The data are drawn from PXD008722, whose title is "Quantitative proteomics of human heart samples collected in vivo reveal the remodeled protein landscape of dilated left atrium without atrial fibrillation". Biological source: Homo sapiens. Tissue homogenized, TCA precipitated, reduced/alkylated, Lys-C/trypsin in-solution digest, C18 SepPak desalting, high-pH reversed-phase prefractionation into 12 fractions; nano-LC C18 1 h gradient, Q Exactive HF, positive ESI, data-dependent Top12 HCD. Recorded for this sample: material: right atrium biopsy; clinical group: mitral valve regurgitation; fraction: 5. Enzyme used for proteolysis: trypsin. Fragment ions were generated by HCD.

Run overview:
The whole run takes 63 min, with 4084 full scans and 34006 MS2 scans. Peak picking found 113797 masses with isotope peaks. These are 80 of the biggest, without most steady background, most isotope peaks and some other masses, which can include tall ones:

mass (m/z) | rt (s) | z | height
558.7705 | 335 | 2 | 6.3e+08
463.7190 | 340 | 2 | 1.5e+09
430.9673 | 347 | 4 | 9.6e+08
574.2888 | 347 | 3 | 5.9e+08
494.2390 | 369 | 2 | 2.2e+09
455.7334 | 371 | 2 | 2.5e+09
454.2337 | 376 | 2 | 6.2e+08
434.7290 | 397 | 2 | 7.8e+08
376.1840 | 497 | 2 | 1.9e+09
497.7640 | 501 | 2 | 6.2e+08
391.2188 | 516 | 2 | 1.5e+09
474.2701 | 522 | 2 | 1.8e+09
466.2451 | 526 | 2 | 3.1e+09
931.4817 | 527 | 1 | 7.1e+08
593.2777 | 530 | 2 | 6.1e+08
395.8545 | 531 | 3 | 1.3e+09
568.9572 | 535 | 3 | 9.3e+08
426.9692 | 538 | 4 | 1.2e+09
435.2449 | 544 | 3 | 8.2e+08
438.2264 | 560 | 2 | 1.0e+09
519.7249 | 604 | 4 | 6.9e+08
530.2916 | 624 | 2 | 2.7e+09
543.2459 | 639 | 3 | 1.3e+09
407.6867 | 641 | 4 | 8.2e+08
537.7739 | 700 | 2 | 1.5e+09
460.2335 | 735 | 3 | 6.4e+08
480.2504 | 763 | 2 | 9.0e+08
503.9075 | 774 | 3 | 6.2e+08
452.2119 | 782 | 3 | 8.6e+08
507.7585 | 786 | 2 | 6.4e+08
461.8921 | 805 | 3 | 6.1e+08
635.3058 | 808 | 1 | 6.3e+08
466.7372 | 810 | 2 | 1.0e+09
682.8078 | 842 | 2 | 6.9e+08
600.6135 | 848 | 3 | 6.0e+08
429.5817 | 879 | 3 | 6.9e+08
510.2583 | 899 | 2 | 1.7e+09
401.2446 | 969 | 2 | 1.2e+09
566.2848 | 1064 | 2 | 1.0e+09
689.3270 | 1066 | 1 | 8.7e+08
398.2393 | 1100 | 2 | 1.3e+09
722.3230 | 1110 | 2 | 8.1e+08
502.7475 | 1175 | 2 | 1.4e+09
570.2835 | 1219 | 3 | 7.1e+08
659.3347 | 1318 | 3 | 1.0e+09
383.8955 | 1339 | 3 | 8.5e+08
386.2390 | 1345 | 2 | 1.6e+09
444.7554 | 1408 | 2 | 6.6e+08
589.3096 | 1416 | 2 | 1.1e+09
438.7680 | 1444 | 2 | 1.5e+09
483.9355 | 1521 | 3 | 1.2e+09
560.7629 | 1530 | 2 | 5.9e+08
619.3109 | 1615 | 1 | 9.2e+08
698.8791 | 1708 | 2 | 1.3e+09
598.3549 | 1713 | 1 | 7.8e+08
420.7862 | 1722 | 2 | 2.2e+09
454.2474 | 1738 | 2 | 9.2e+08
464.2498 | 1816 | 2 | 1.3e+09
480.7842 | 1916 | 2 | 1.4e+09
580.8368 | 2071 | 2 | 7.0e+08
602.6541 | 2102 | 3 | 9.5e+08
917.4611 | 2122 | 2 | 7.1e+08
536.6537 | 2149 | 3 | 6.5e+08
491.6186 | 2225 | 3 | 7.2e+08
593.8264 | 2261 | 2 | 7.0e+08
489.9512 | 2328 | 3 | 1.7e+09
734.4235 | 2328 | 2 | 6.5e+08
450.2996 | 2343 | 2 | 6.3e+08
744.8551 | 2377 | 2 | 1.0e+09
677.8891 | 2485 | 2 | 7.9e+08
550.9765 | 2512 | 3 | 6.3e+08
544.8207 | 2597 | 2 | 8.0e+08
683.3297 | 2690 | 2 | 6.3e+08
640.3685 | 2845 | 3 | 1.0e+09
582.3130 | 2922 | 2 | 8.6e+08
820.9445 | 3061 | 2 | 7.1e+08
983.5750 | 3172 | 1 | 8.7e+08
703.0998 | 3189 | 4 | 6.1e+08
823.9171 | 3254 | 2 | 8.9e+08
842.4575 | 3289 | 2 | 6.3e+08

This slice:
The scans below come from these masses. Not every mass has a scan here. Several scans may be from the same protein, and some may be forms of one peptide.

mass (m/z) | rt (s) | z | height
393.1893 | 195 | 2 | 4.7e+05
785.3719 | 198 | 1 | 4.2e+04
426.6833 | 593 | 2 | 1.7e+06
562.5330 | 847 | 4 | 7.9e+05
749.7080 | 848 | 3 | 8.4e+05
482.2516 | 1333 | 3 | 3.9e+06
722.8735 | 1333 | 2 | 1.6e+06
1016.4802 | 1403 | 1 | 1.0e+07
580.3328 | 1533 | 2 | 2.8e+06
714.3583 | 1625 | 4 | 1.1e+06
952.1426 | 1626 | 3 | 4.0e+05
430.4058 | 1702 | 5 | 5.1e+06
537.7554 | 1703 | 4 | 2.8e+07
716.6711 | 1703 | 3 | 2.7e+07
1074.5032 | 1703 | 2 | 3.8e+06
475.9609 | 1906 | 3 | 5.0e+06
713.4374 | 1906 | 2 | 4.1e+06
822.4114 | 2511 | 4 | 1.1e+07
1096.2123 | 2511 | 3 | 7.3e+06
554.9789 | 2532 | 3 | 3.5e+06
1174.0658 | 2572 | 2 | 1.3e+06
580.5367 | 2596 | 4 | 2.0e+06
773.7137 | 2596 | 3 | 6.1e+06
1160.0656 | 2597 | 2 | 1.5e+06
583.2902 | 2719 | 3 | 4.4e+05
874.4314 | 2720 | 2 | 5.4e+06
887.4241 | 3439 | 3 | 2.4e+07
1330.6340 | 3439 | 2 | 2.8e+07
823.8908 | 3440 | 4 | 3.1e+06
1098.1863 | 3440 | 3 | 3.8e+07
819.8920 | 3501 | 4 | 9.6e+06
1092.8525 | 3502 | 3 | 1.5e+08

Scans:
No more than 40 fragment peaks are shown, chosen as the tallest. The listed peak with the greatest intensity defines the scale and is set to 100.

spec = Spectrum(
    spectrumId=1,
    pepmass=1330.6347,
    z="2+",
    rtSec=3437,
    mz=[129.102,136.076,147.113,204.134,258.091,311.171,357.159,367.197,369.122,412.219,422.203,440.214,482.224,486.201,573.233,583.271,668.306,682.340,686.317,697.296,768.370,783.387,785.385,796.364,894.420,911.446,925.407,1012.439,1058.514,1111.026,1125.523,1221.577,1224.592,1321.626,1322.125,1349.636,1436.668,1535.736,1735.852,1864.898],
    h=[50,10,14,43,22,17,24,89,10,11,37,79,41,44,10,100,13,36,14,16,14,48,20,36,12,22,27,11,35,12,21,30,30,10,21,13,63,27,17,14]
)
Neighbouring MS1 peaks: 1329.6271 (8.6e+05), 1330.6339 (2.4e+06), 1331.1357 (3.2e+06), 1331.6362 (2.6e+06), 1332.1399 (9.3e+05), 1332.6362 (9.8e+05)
Putative IDs:
* (pyro)-QAKEPC(cam)VESLVSQYFQTVTDYGK (prob. 99%)
Peak annotations: 129.102: y1-H2O | 136.076: Y immonium | 147.113: y1 | 204.134: y2 | 258.091: internal-PC(cam) | 311.171: b3 | 357.159: internal-PC(cam)V | 367.197: y3 | 412.219: a4 | 422.203: b4-H2O | 440.214: b4 | 482.224: y4 | 486.201: internal-EPC(cam)V | 573.233: internal-PC(cam)VES | 583.271: y5 | 682.340: y6 | 686.317: internal-PC(cam)VESL | 697.296: b6 | 768.370: y13^2 | 783.387: y7 | 796.364: b7 | 894.420: y8-NH3 | 911.446: y8 | 925.407: b8 | 1012.439: b9 | 1058.514: y9 | 1111.026: y19^2 | 1125.523: b10 | 1221.577: y10 | 1224.592: b11 | 1321.626: parent-H2O^2 | 1322.125: parent-NH3^2 | 1349.636: y11 | 1436.668: y12 | 1535.736: y13 | 1735.852: y15 | 1864.898: y16

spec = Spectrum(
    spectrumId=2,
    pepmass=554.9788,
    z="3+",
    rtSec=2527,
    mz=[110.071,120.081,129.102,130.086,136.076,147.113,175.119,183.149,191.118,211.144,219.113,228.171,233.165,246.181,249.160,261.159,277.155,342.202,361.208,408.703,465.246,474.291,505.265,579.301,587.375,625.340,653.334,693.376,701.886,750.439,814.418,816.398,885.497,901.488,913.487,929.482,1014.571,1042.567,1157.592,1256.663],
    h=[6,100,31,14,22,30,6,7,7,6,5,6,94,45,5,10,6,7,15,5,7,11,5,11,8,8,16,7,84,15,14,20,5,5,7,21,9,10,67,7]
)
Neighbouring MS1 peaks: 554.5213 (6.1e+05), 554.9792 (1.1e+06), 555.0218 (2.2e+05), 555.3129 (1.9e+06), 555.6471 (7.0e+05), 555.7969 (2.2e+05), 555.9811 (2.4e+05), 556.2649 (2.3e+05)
Putative IDs:
* FIPRENGVYLIDVK (prob. 99%)
Peak annotations: 120.081: F immonium | 129.102: y1-H2O | 130.086: y1-NH3 | 136.076: Y immonium | 147.113: y1 | 183.149: internal-IP-CO | 211.144: internal-IP | 228.171: y2-H2O | 233.165: a2 | 246.181: y2 | 249.160: internal-YL-CO | 261.159: b2 | 277.155: internal-YL | 342.202: internal-LID | 361.208: y3 | 474.291: y4 | 505.265: internal-YLID | 587.375: y5 | 625.340: b5-H2O | 653.334: internal-PRENGV | 693.376: y12-NH3^2 | 701.886: y12^2 | 750.439: y6 | 814.418: b7 | 885.497: a8 | 913.487: b8

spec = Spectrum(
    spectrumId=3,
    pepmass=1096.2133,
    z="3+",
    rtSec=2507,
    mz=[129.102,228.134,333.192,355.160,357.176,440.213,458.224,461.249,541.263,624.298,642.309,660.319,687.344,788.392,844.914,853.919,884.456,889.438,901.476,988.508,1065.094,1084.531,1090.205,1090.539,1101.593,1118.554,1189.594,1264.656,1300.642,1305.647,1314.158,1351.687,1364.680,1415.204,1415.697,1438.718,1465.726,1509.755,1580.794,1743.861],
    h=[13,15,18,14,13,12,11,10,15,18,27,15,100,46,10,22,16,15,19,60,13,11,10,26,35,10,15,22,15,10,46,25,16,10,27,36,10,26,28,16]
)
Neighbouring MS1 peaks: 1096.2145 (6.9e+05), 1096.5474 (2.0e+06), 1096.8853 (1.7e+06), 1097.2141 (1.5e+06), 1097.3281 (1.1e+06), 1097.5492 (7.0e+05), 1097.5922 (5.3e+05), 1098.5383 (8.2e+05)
Putative IDs:
* AGVETTTPSKQSNNKYAASSYLSLTPEQWK (prob. 99%)
Peak annotations: 129.102: y1-H2O | 228.134: b3 | 333.192: y2 | 355.160: internal-PEQ | 357.176: b4 | 440.213: b5-H2O | 458.224: b5 | 461.249: y3 | 541.263: b6-H2O | 642.309: b7-H2O | 660.319: b7 | 687.344: y5 | 788.392: y6 | 844.914: b16-H2O^2 | 853.919: b16^2 | 884.456: y7-NH3 | 889.438: b17^2 | 901.476: y7 | 988.508: y8 | 1090.205: parent-H2O^3 | 1090.539: parent-NH3^3 | 1101.593: y9 | 1264.656: y10 | 1300.642: b25^2 | 1305.647: y23-NH3^2 | 1314.158: y23^2 | 1351.687: y11 | 1364.680: y24^2 | 1415.204: y25^2 | 1415.697: y25^2+i | 1438.718: y12 | 1465.726: y26^2 | 1509.755: y13 | 1580.794: y14 | 1743.861: y15

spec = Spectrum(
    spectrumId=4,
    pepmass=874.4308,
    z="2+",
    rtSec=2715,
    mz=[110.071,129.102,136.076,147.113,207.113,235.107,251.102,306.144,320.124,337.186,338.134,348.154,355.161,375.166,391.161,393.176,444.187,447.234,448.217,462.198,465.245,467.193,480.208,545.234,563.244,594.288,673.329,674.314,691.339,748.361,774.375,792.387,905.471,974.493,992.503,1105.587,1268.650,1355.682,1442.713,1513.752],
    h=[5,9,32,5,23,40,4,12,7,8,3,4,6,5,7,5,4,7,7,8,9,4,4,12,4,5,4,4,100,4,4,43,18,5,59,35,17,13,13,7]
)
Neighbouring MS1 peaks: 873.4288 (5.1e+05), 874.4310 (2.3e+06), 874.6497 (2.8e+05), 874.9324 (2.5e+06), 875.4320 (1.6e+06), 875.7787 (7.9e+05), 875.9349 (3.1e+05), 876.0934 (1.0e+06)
Putative IDs:
* YAASSYLSLTPEQW(kyn)K (prob. 90%)
Peak annotations: 129.102: y1-H2O | 136.076: Y immonium | 147.113: y1 | 207.113: a2 | 235.107: b2 | 251.102: internal-SY | 306.144: b3 | 320.124: internal-SSY-H2O | 337.186: y2 | 338.134: internal-SSY | 355.161: internal-PEQ | 375.166: b4-H2O | 393.176: b4 | 447.234: y3-H2O | 448.217: y3-NH3 | 462.198: b5-H2O | 465.245: y3 | 480.208: b5 | 545.234: internal-PEQW(kyn) | 594.288: y4 | 673.329: y5-H2O | 674.314: y5-NH3 | 691.339: y5 | 774.375: y6-H2O | 792.387: y6 | 905.471: y7 | 974.493: y8-H2O | 992.503: y8 | 1105.587: y9 | 1268.650: y10 | 1355.682: y11 | 1442.713: y12 | 1513.752: y13

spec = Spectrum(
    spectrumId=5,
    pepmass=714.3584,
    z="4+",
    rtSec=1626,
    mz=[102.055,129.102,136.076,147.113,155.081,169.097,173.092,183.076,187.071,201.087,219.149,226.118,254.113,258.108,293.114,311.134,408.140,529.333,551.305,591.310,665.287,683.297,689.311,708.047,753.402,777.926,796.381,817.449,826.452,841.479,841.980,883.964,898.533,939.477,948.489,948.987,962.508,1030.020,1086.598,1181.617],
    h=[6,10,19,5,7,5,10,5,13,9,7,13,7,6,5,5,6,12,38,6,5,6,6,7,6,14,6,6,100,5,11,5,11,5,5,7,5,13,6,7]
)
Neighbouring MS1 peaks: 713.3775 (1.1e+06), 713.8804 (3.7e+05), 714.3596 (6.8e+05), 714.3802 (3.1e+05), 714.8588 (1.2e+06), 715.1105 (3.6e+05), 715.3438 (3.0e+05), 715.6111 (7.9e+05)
Putative IDs:
* EAAGEGPALYEDPPDQKTSPSGKPATLK (prob. 90%)
Peak annotations: 102.055: a1 | 129.102: y1-H2O | 136.076: Y immonium | 147.113: y1 | 155.081: internal-GP | 169.097: internal-PA | 173.092: a2 | 183.076: b2-H2O | 187.071: internal-GE | 201.087: b2 | 226.118: internal-GPA | 254.113: b3-H2O | 258.108: internal-AGE | 293.114: internal-YE | 311.134: b4-H2O | 408.140: internal-YED | 529.333: y5 | 551.305: y16^3 | 665.287: b8-H2O | 683.297: b8 | 689.311: internal-PALYED | 777.926: y15^2 | 796.381: b9 | 817.449: y16-H2O^2 | 826.452: y16^2 | 883.964: y17^2 | 898.533: y9 | 939.477: y18-H2O^2 | 948.489: y18^2 | 948.987: y18^2+i | 1030.020: y19^2

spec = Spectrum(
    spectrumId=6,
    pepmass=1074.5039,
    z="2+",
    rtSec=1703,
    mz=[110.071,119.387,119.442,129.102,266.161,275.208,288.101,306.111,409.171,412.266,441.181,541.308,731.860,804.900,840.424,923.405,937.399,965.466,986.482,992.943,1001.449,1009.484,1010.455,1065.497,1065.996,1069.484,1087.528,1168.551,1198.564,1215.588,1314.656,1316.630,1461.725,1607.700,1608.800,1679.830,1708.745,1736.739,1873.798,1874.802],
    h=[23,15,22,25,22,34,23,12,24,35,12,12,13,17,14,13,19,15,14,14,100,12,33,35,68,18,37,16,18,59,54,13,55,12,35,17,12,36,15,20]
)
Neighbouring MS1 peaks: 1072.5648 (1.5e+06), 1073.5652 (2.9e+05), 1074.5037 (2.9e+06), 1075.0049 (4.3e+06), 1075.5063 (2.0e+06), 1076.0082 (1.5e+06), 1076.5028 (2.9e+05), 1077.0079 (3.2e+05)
Putative IDs:
* MSSYAFFVQTC(cam)REEHKK (prob. 99%)
Peak annotations: 110.071: H immonium | 129.102: y1-H2O | 266.161: internal-HK | 275.208: y2 | 288.101: b3-H2O | 306.111: b3 | 409.171: internal-SSYA | 412.266: y3 | 541.308: y4 | 804.900: y12^2 | 840.424: y13^2 | 937.399: b15^2 | 965.466: y15^2 | 986.482: y7 | 992.943: b16-NH3^2 | 1001.449: b16^2 | 1065.497: parent-H2O^2 | 1065.996: parent-NH3^2 | 1087.528: y8 | 1198.564: y9-NH3 | 1215.588: y9 | 1314.656: y10 | 1461.725: y11 | 1607.700: b13 | 1608.800: y12 | 1679.830: y13 | 1708.745: a14 | 1736.739: b14 | 1873.798: b15 | 1874.802: b15+i

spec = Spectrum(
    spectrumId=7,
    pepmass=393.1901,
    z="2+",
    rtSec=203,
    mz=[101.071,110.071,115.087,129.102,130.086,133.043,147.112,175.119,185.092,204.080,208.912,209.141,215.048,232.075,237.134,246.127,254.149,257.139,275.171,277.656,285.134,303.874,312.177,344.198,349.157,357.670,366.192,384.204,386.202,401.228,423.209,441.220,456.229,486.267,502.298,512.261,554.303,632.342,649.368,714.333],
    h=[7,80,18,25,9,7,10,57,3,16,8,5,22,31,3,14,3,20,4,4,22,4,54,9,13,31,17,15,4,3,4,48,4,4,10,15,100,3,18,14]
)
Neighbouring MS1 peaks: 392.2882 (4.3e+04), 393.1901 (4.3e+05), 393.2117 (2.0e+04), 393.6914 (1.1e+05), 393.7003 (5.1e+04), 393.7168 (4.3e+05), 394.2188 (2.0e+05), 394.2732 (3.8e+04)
Putative IDs:
* MAAAEHR (prob. 85%)
* AMAAEHR (prob. 5%)
Peak annotations for the leading candidate: 110.071: H immonium | 175.119: y1 | 246.127: a3 | 312.177: y2 | 423.209: y3-H2O | 441.220: y3 | 512.261: y4

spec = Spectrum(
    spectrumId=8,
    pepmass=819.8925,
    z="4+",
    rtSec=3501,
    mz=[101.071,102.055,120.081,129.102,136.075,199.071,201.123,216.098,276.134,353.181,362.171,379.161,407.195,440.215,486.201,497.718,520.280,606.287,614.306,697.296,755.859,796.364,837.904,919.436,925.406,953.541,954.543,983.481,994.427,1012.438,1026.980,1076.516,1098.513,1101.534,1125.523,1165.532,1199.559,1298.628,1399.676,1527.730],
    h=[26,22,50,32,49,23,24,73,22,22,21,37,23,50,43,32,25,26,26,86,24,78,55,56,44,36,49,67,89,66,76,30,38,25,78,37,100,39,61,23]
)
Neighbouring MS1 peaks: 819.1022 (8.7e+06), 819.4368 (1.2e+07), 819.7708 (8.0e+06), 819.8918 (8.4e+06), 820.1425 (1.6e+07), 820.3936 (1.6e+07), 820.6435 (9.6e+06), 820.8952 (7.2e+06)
Compared with scan 1, the neutral mass is about 616.29 Da heavier. The peaks in common include scan 1's b4, b6, b7, b8, b9 and b10. Moved by the same mass: that scan's y3 to 983.481 (y8 here), y4 to 1098.513 (y9 here), y5 to 1199.559 (y10 here), y6 to 1298.628 (y11 here), y7 to 1399.676 (y12 here).
Putative IDs:
* (pyro)-QAKEPC(cam)VESLVSQYFQTVTDYGKDLMEK (prob. 99%)
Peak annotations: 101.071: Q immonium | 102.055: E immonium | 120.081: F immonium | 129.102: y1-H2O | 136.075: Y immonium | 201.123: internal-SL | 216.098: internal-SQ | 276.134: internal-FQ | 379.161: internal-SQY | 407.195: y3 | 440.215: b4 | 486.201: internal-EPC(cam)V | 497.718: b9-H2O^2 | 520.280: y4 | 697.296: b6 | 755.859: y13-NH3^2 | 796.364: b7 | 837.904: y14^2 | 919.436: y15^2 | 925.406: b8 | 983.481: y8 | 994.427: b9-H2O | 1012.438: b9 | 1026.980: y17^2 | 1076.516: y18^2 | 1098.513: y9 | 1125.523: b10 | 1199.559: y10 | 1298.628: y11 | 1399.676: y12 | 1527.730: y13

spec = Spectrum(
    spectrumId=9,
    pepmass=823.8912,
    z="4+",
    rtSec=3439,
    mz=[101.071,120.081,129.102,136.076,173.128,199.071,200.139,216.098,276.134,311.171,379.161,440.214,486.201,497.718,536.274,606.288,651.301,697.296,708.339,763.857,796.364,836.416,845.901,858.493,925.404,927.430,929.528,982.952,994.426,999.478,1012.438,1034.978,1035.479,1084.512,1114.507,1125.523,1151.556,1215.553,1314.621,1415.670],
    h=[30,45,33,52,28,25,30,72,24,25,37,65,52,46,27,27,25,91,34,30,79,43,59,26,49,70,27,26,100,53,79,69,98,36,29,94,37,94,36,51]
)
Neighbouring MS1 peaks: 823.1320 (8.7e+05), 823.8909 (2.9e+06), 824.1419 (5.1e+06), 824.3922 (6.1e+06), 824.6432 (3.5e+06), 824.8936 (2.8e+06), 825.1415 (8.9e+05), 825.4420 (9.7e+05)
Against scan 8, the neutral mass is about 15.99 Da heavier. Recurring here: that scan's b4, b6, b7, b8, b9 and b10. Shifted by that mass: that scan's y4 to 536.274, y8 to 999.478, y9 to 1114.507, y10 to 1215.553, y11 to 1314.621.
Putative IDs:
* (pyro)-QAKEPC(cam)VESLVSQYFQTVTDYGKDLM(ox)EK (prob. 99%)
Peak annotations: 101.071: Q immonium | 120.081: F immonium | 129.102: y1-H2O | 136.076: Y immonium | 200.139: internal-AK | 216.098: internal-SQ | 276.134: internal-FQ | 311.171: b3 | 379.161: internal-SQY | 440.214: b4 | 486.201: internal-EPC(cam)V | 497.718: b9-H2O^2 | 536.274: y4 | 651.301: y5 | 697.296: b6 | 708.339: y12^2 | 763.857: y13-NH3^2 | 796.364: b7 | 836.416: y7 | 845.901: y14^2 | 925.404: b8 | 927.430: y15^2 | 982.952: y16-NH3^2 | 994.426: b9-H2O | 999.478: y8 | 1012.438: b9 | 1034.978: y17^2 | 1035.479: y17^2+i | 1084.512: y18^2 | 1114.507: y9 | 1125.523: b10 | 1151.556: y10-CH4SO | 1215.553: y10 | 1314.621: y11 | 1415.670: y12

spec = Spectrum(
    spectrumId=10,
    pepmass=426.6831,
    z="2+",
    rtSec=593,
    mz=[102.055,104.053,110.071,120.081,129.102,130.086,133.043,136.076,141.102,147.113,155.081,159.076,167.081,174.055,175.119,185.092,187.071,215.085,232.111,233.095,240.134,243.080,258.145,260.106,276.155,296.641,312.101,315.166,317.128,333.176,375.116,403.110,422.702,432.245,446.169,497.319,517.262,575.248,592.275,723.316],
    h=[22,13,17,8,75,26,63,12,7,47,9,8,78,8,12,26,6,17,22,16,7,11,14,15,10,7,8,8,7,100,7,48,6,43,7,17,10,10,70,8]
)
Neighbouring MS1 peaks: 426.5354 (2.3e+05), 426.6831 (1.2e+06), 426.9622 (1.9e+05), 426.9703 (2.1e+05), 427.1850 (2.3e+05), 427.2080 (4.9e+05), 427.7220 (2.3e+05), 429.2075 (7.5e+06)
Putative IDs:
* EMC(cam)VGEK (prob. 99%)
Peak annotations: 102.055: a1 | 104.053: M immonium | 129.102: y1-H2O | 130.086: y1-NH3 | 133.043: C(cam) immonium | 147.113: y1 | 159.076: internal-GE-CO | 187.071: internal-GE | 232.111: internal-C(cam)V-CO | 233.095: a2 | 243.080: b2-H2O | 258.145: y2-H2O | 260.106: internal-C(cam)V | 276.155: y2 | 296.641: y5^2 | 315.166: y3-H2O | 317.128: internal-C(cam)VG | 333.176: y3 | 403.110: b3-H2O | 432.245: y4 | 446.169: internal-C(cam)VGE | 575.248: y5-NH3 | 592.275: y5 | 723.316: y6

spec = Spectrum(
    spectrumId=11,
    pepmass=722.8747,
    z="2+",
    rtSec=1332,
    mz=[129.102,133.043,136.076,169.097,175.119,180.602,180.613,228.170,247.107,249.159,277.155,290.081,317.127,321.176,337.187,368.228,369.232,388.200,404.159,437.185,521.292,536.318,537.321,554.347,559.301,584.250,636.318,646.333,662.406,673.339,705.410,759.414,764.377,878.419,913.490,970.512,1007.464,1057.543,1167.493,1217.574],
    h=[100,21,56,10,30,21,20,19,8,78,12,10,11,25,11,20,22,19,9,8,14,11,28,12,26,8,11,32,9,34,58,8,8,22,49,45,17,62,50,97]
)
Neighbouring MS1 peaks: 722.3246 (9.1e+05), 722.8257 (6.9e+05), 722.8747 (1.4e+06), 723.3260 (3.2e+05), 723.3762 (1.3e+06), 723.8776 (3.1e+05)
Putative IDs:
* VKC(cam)SGPGLSPGMVR (prob. 99%)
Peak annotations: 133.043: C(cam) immonium | 175.119: y1 | 228.170: b2 | 388.200: b3 | 559.301: y5 | 646.333: y6 | 673.339: y13^2 | 759.414: y7 | 913.490: y9 | 970.512: y10 | 1057.543: y11 | 1217.574: y12

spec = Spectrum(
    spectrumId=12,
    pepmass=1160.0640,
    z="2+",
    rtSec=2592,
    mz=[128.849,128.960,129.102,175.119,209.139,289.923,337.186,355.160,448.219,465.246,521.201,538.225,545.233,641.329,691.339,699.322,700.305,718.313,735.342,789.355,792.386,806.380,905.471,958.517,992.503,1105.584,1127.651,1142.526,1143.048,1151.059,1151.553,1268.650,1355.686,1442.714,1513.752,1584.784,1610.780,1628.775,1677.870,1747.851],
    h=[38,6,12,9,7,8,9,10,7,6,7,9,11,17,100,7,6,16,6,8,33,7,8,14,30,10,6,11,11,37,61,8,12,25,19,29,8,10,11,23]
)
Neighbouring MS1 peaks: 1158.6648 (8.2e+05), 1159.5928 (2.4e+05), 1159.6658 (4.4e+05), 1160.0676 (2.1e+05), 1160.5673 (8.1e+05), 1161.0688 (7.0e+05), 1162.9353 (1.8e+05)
Relative to scan 4, this peptide measures about 571.27 Da heavier. Shared peaks include that scan's y6, y7, y8, y9, y10, y11, y12 and y13. Shifted by that mass: scan 4's b2 to 806.380 (b7 here).
Putative IDs:
* QSNNKYAASSYLSLTPEQW(kyn)K (prob. 90%)
Peak annotations: 129.102: y1-H2O | 337.186: y2 | 355.160: internal-PEQ | 448.219: y3-NH3 | 465.246: y3 | 545.233: internal-PEQW(kyn) | 691.339: y5 | 699.322: b13-NH3^2 | 718.313: b6-NH3 | 735.342: b6 | 789.355: b7-NH3 | 792.386: y6 | 806.380: b7 | 905.471: y7 | 992.503: y8 | 1105.584: y9 | 1151.059: parent-H2O^2 | 1151.553: parent-NH3^2 | 1268.650: y10 | 1355.686: y11 | 1442.714: y12 | 1513.752: y13 | 1584.784: y14 | 1610.780: b15-H2O | 1628.775: b15 | 1747.851: y15

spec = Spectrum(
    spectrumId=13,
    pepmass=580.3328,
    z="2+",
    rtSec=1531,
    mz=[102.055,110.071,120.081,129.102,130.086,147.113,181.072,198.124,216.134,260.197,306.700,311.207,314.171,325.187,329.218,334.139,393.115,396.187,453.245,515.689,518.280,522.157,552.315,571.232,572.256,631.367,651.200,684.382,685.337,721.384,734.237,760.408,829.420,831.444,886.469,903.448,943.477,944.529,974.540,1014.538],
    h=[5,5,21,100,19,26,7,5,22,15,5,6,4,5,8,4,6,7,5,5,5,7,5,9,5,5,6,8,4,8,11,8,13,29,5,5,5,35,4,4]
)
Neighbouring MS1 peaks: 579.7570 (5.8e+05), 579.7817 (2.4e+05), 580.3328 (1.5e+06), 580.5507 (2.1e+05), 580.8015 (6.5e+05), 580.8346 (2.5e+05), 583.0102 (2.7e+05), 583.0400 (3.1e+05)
Putative IDs:
* SKLAEIEEIK (prob. 99%)
Peak annotations: 102.055: E immonium | 129.102: y1-H2O | 130.086: y1-NH3 | 147.113: y1 | 198.124: b2-H2O | 216.134: b2 | 260.197: y2 | 311.207: b3-H2O | 314.171: internal-LAE | 329.218: b3 | 518.280: y4 | 631.367: y5 | 760.408: y6 | 831.444: y7 | 944.529: y8

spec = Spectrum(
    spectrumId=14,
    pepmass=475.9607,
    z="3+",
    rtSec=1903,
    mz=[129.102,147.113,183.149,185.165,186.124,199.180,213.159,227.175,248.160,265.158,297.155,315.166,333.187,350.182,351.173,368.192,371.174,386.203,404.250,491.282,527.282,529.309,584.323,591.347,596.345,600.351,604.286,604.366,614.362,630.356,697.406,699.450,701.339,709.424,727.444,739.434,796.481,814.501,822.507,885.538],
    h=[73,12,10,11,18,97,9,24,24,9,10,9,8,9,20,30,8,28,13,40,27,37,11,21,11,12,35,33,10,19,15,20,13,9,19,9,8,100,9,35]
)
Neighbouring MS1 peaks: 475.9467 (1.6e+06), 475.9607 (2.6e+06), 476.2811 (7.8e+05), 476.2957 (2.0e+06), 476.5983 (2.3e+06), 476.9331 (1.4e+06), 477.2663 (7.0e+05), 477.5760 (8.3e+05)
Putative IDs:
* LIEGKAPIISGVTK (prob. 99%)
Peak annotations: 129.102: y1-H2O | 147.113: y1 | 186.124: internal-GK | 199.180: a2 | 227.175: b2 | 248.160: y2 | 297.155: internal-EGK-H2O | 315.166: internal-EGK | 386.203: internal-EGKA | 404.250: y4 | 491.282: y5 | 591.347: y12-H2O^2 | 600.351: y12^2 | 604.366: y6 | 709.424: b7 | 814.501: y8 | 822.507: b8 | 885.538: y9
Likely interfering peptide: SIRGLSLPPAC(cam)TR, charge 3, m/z 476.60; its peaks: 604.286: y5 | 614.362: b6 | 701.339: y6 | 727.444: b7

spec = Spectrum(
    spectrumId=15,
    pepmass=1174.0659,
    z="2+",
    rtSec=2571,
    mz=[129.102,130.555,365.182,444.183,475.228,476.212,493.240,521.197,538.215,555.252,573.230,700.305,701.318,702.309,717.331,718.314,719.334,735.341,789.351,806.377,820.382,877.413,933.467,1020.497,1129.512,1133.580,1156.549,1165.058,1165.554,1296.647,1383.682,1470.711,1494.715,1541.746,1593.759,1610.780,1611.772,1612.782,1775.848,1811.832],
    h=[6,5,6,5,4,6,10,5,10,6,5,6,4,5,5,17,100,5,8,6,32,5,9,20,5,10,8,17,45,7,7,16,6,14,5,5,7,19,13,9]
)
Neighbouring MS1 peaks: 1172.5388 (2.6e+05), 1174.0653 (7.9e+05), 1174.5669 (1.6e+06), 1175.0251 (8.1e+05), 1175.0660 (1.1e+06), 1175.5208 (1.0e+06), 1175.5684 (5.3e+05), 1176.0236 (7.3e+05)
Relative to scan 12, the neutral mass is about 28.00 Da heavier. Recurring here: that scan's b6 and b7. Moved by the same mass: scan 12's y2 to 365.182, y3 to 493.240, y5 to 719.334, y6 to 820.382, y7 to 933.467.
Putative IDs:
* QSNNKYAASSYLSLTPEQW(diox)K (prob. 90%)
Peak annotations: 129.102: y1-H2O | 365.182: y2 | 444.183: b4 | 475.228: y3-H2O | 476.212: y3-NH3 | 493.240: y3 | 555.252: b5-NH3 | 573.230: internal-PEQW(diox) | 701.318: y5-H2O | 702.309: y5-NH3 | 717.331: b6-H2O | 718.314: b6-NH3 | 719.334: y5 | 735.341: b6 | 789.351: b7-NH3 | 806.377: b7 | 820.382: y6 | 877.413: b8 | 933.467: y7 | 1020.497: y8 | 1133.580: y9 | 1165.058: parent-H2O^2 | 1165.554: parent-NH3^2 | 1296.647: y10 | 1383.682: y11 | 1470.711: y12 | 1541.746: y13 | 1610.780: b15-H2O | 1611.772: b15-NH3 | 1612.782: y14 | 1775.848: y15

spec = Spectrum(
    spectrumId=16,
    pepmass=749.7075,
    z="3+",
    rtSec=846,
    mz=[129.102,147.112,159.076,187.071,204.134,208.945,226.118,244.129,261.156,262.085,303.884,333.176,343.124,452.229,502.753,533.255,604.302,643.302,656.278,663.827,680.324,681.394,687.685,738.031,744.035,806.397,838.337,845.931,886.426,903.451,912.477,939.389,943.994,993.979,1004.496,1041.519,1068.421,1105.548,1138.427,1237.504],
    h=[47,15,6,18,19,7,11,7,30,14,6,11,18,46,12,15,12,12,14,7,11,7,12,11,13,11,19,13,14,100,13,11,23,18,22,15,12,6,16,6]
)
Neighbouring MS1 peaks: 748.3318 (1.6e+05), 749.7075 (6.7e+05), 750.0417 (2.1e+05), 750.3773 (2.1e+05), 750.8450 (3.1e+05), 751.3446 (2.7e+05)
Putative IDs:
* ADSSPVKAGVETTTPSKQSN(deam)NK (prob. 90%)
* ADSSPVKAGVETTTPSKQ(deam)SNNK (prob. 5%)
Peak annotations for the leading candidate: 129.102: y1-H2O | 147.112: y1 | 159.076: a2 | 187.071: b2 | 244.129: y2-NH3 | 261.156: y2 | 343.124: b4-H2O | 452.229: y8^2 | 502.753: y9^2 | 643.302: internal-PSKQSN(deam) | 663.827: b14-H2O^2 | 687.685: y20^3 | 744.035: parent-NH3^3 | 806.397: y7 | 845.931: y16^2 | 886.426: y8-NH3 | 903.451: y8 | 912.477: b10 | 943.994: y18^2 | 993.979: b20^2 | 1004.496: y9 | 1041.519: b11 | 1105.548: y10

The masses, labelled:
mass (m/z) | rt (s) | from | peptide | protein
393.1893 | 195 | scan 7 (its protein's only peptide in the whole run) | MAAAEHR | NPIPB11 (or a close relative) (rests on one peptide)
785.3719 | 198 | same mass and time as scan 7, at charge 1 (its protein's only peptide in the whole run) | MAAAEHR | NPIPB11 (or a close relative) (rests on one peptide)
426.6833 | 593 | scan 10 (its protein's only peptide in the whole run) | EMC(cam)VGEK | FKBP9 (or a close relative) (rests on one peptide)
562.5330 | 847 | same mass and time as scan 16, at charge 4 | ADSSPVKAGVETTTPSKQSN(deam)NK (site uncertain) | IGLC3 (or a close relative)
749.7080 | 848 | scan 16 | ADSSPVKAGVETTTPSKQSN(deam)NK (site uncertain) | IGLC3 (or a close relative)
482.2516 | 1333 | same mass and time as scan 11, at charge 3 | VKC(cam)SGPGLSPGMVR | FLNA
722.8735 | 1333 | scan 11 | VKC(cam)SGPGLSPGMVR | FLNA
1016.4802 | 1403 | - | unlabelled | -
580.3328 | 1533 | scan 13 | SKLAEIEEIK | EEA1
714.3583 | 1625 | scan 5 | EAAGEGPALYEDPPDQKTSPSGKPATLK | APEX1
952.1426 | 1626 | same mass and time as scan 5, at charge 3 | EAAGEGPALYEDPPDQKTSPSGKPATLK | APEX1
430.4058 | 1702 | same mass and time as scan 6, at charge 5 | MSSYAFFVQTC(cam)REEHKK | HMGB1 (or a close relative)
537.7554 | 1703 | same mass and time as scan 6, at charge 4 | MSSYAFFVQTC(cam)REEHKK | HMGB1 (or a close relative)
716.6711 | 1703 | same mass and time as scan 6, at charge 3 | MSSYAFFVQTC(cam)REEHKK | HMGB1 (or a close relative)
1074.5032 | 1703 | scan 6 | MSSYAFFVQTC(cam)REEHKK | HMGB1 (or a close relative)
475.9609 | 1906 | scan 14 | LIEGKAPIISGVTK | TPPP
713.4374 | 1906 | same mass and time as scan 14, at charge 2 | LIEGKAPIISGVTK | TPPP
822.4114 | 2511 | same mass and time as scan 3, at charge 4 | AGVETTTPSKQSNNKYAASSYLSLTPEQWK | IGLC3 (or a close relative)
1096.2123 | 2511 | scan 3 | AGVETTTPSKQSNNKYAASSYLSLTPEQWK | IGLC3 (or a close relative)
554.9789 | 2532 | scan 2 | FIPRENGVYLIDVK | FLNA
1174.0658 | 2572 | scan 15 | QSNNKYAASSYLSLTPEQW(diox)K | IGLC3 (or a close relative)
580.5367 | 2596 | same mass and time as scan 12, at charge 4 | QSNNKYAASSYLSLTPEQW(kyn)K | IGLC3 (or a close relative)
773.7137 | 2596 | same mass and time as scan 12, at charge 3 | QSNNKYAASSYLSLTPEQW(kyn)K | IGLC3 (or a close relative)
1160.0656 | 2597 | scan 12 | QSNNKYAASSYLSLTPEQW(kyn)K | IGLC3 (or a close relative)
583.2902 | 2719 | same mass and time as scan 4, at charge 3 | YAASSYLSLTPEQW(kyn)K | IGLC3 (or a close relative)
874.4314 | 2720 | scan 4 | YAASSYLSLTPEQW(kyn)K | IGLC3 (or a close relative)
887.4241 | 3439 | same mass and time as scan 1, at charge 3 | (pyro)-QAKEPC(cam)VESLVSQYFQTVTDYGK | APOA2
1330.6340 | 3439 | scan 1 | (pyro)-QAKEPC(cam)VESLVSQYFQTVTDYGK | APOA2
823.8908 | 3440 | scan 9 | (pyro)-QAKEPC(cam)VESLVSQYFQTVTDYGKDLM(ox)EK | APOA2
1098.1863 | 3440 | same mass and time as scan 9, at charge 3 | (pyro)-QAKEPC(cam)VESLVSQYFQTVTDYGKDLM(ox)EK | APOA2
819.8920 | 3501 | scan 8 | (pyro)-QAKEPC(cam)VESLVSQYFQTVTDYGKDLMEK | APOA2
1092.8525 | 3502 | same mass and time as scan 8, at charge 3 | (pyro)-QAKEPC(cam)VESLVSQYFQTVTDYGKDLMEK | APOA2

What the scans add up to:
- Scans 1, 8 and 9: 2 peptides of Apolipoprotein A-II (APOA2, P02652). These scans cover residues 24-51 of its 100 residues.
- Scans 2 and 11: 2 peptides of Filamin-A (FLNA, P21333). These scans cover residues 1451-1464 and 2392-2405 of its 2647 residues.
- Scans 3, 4, 12, 15 and 16: 4 peptides of Immunoglobulin lambda constant 3 (IGLC3, P0DOY3). These scans cover residues 44-80 of its 106 residues. Each could also come from a close relative.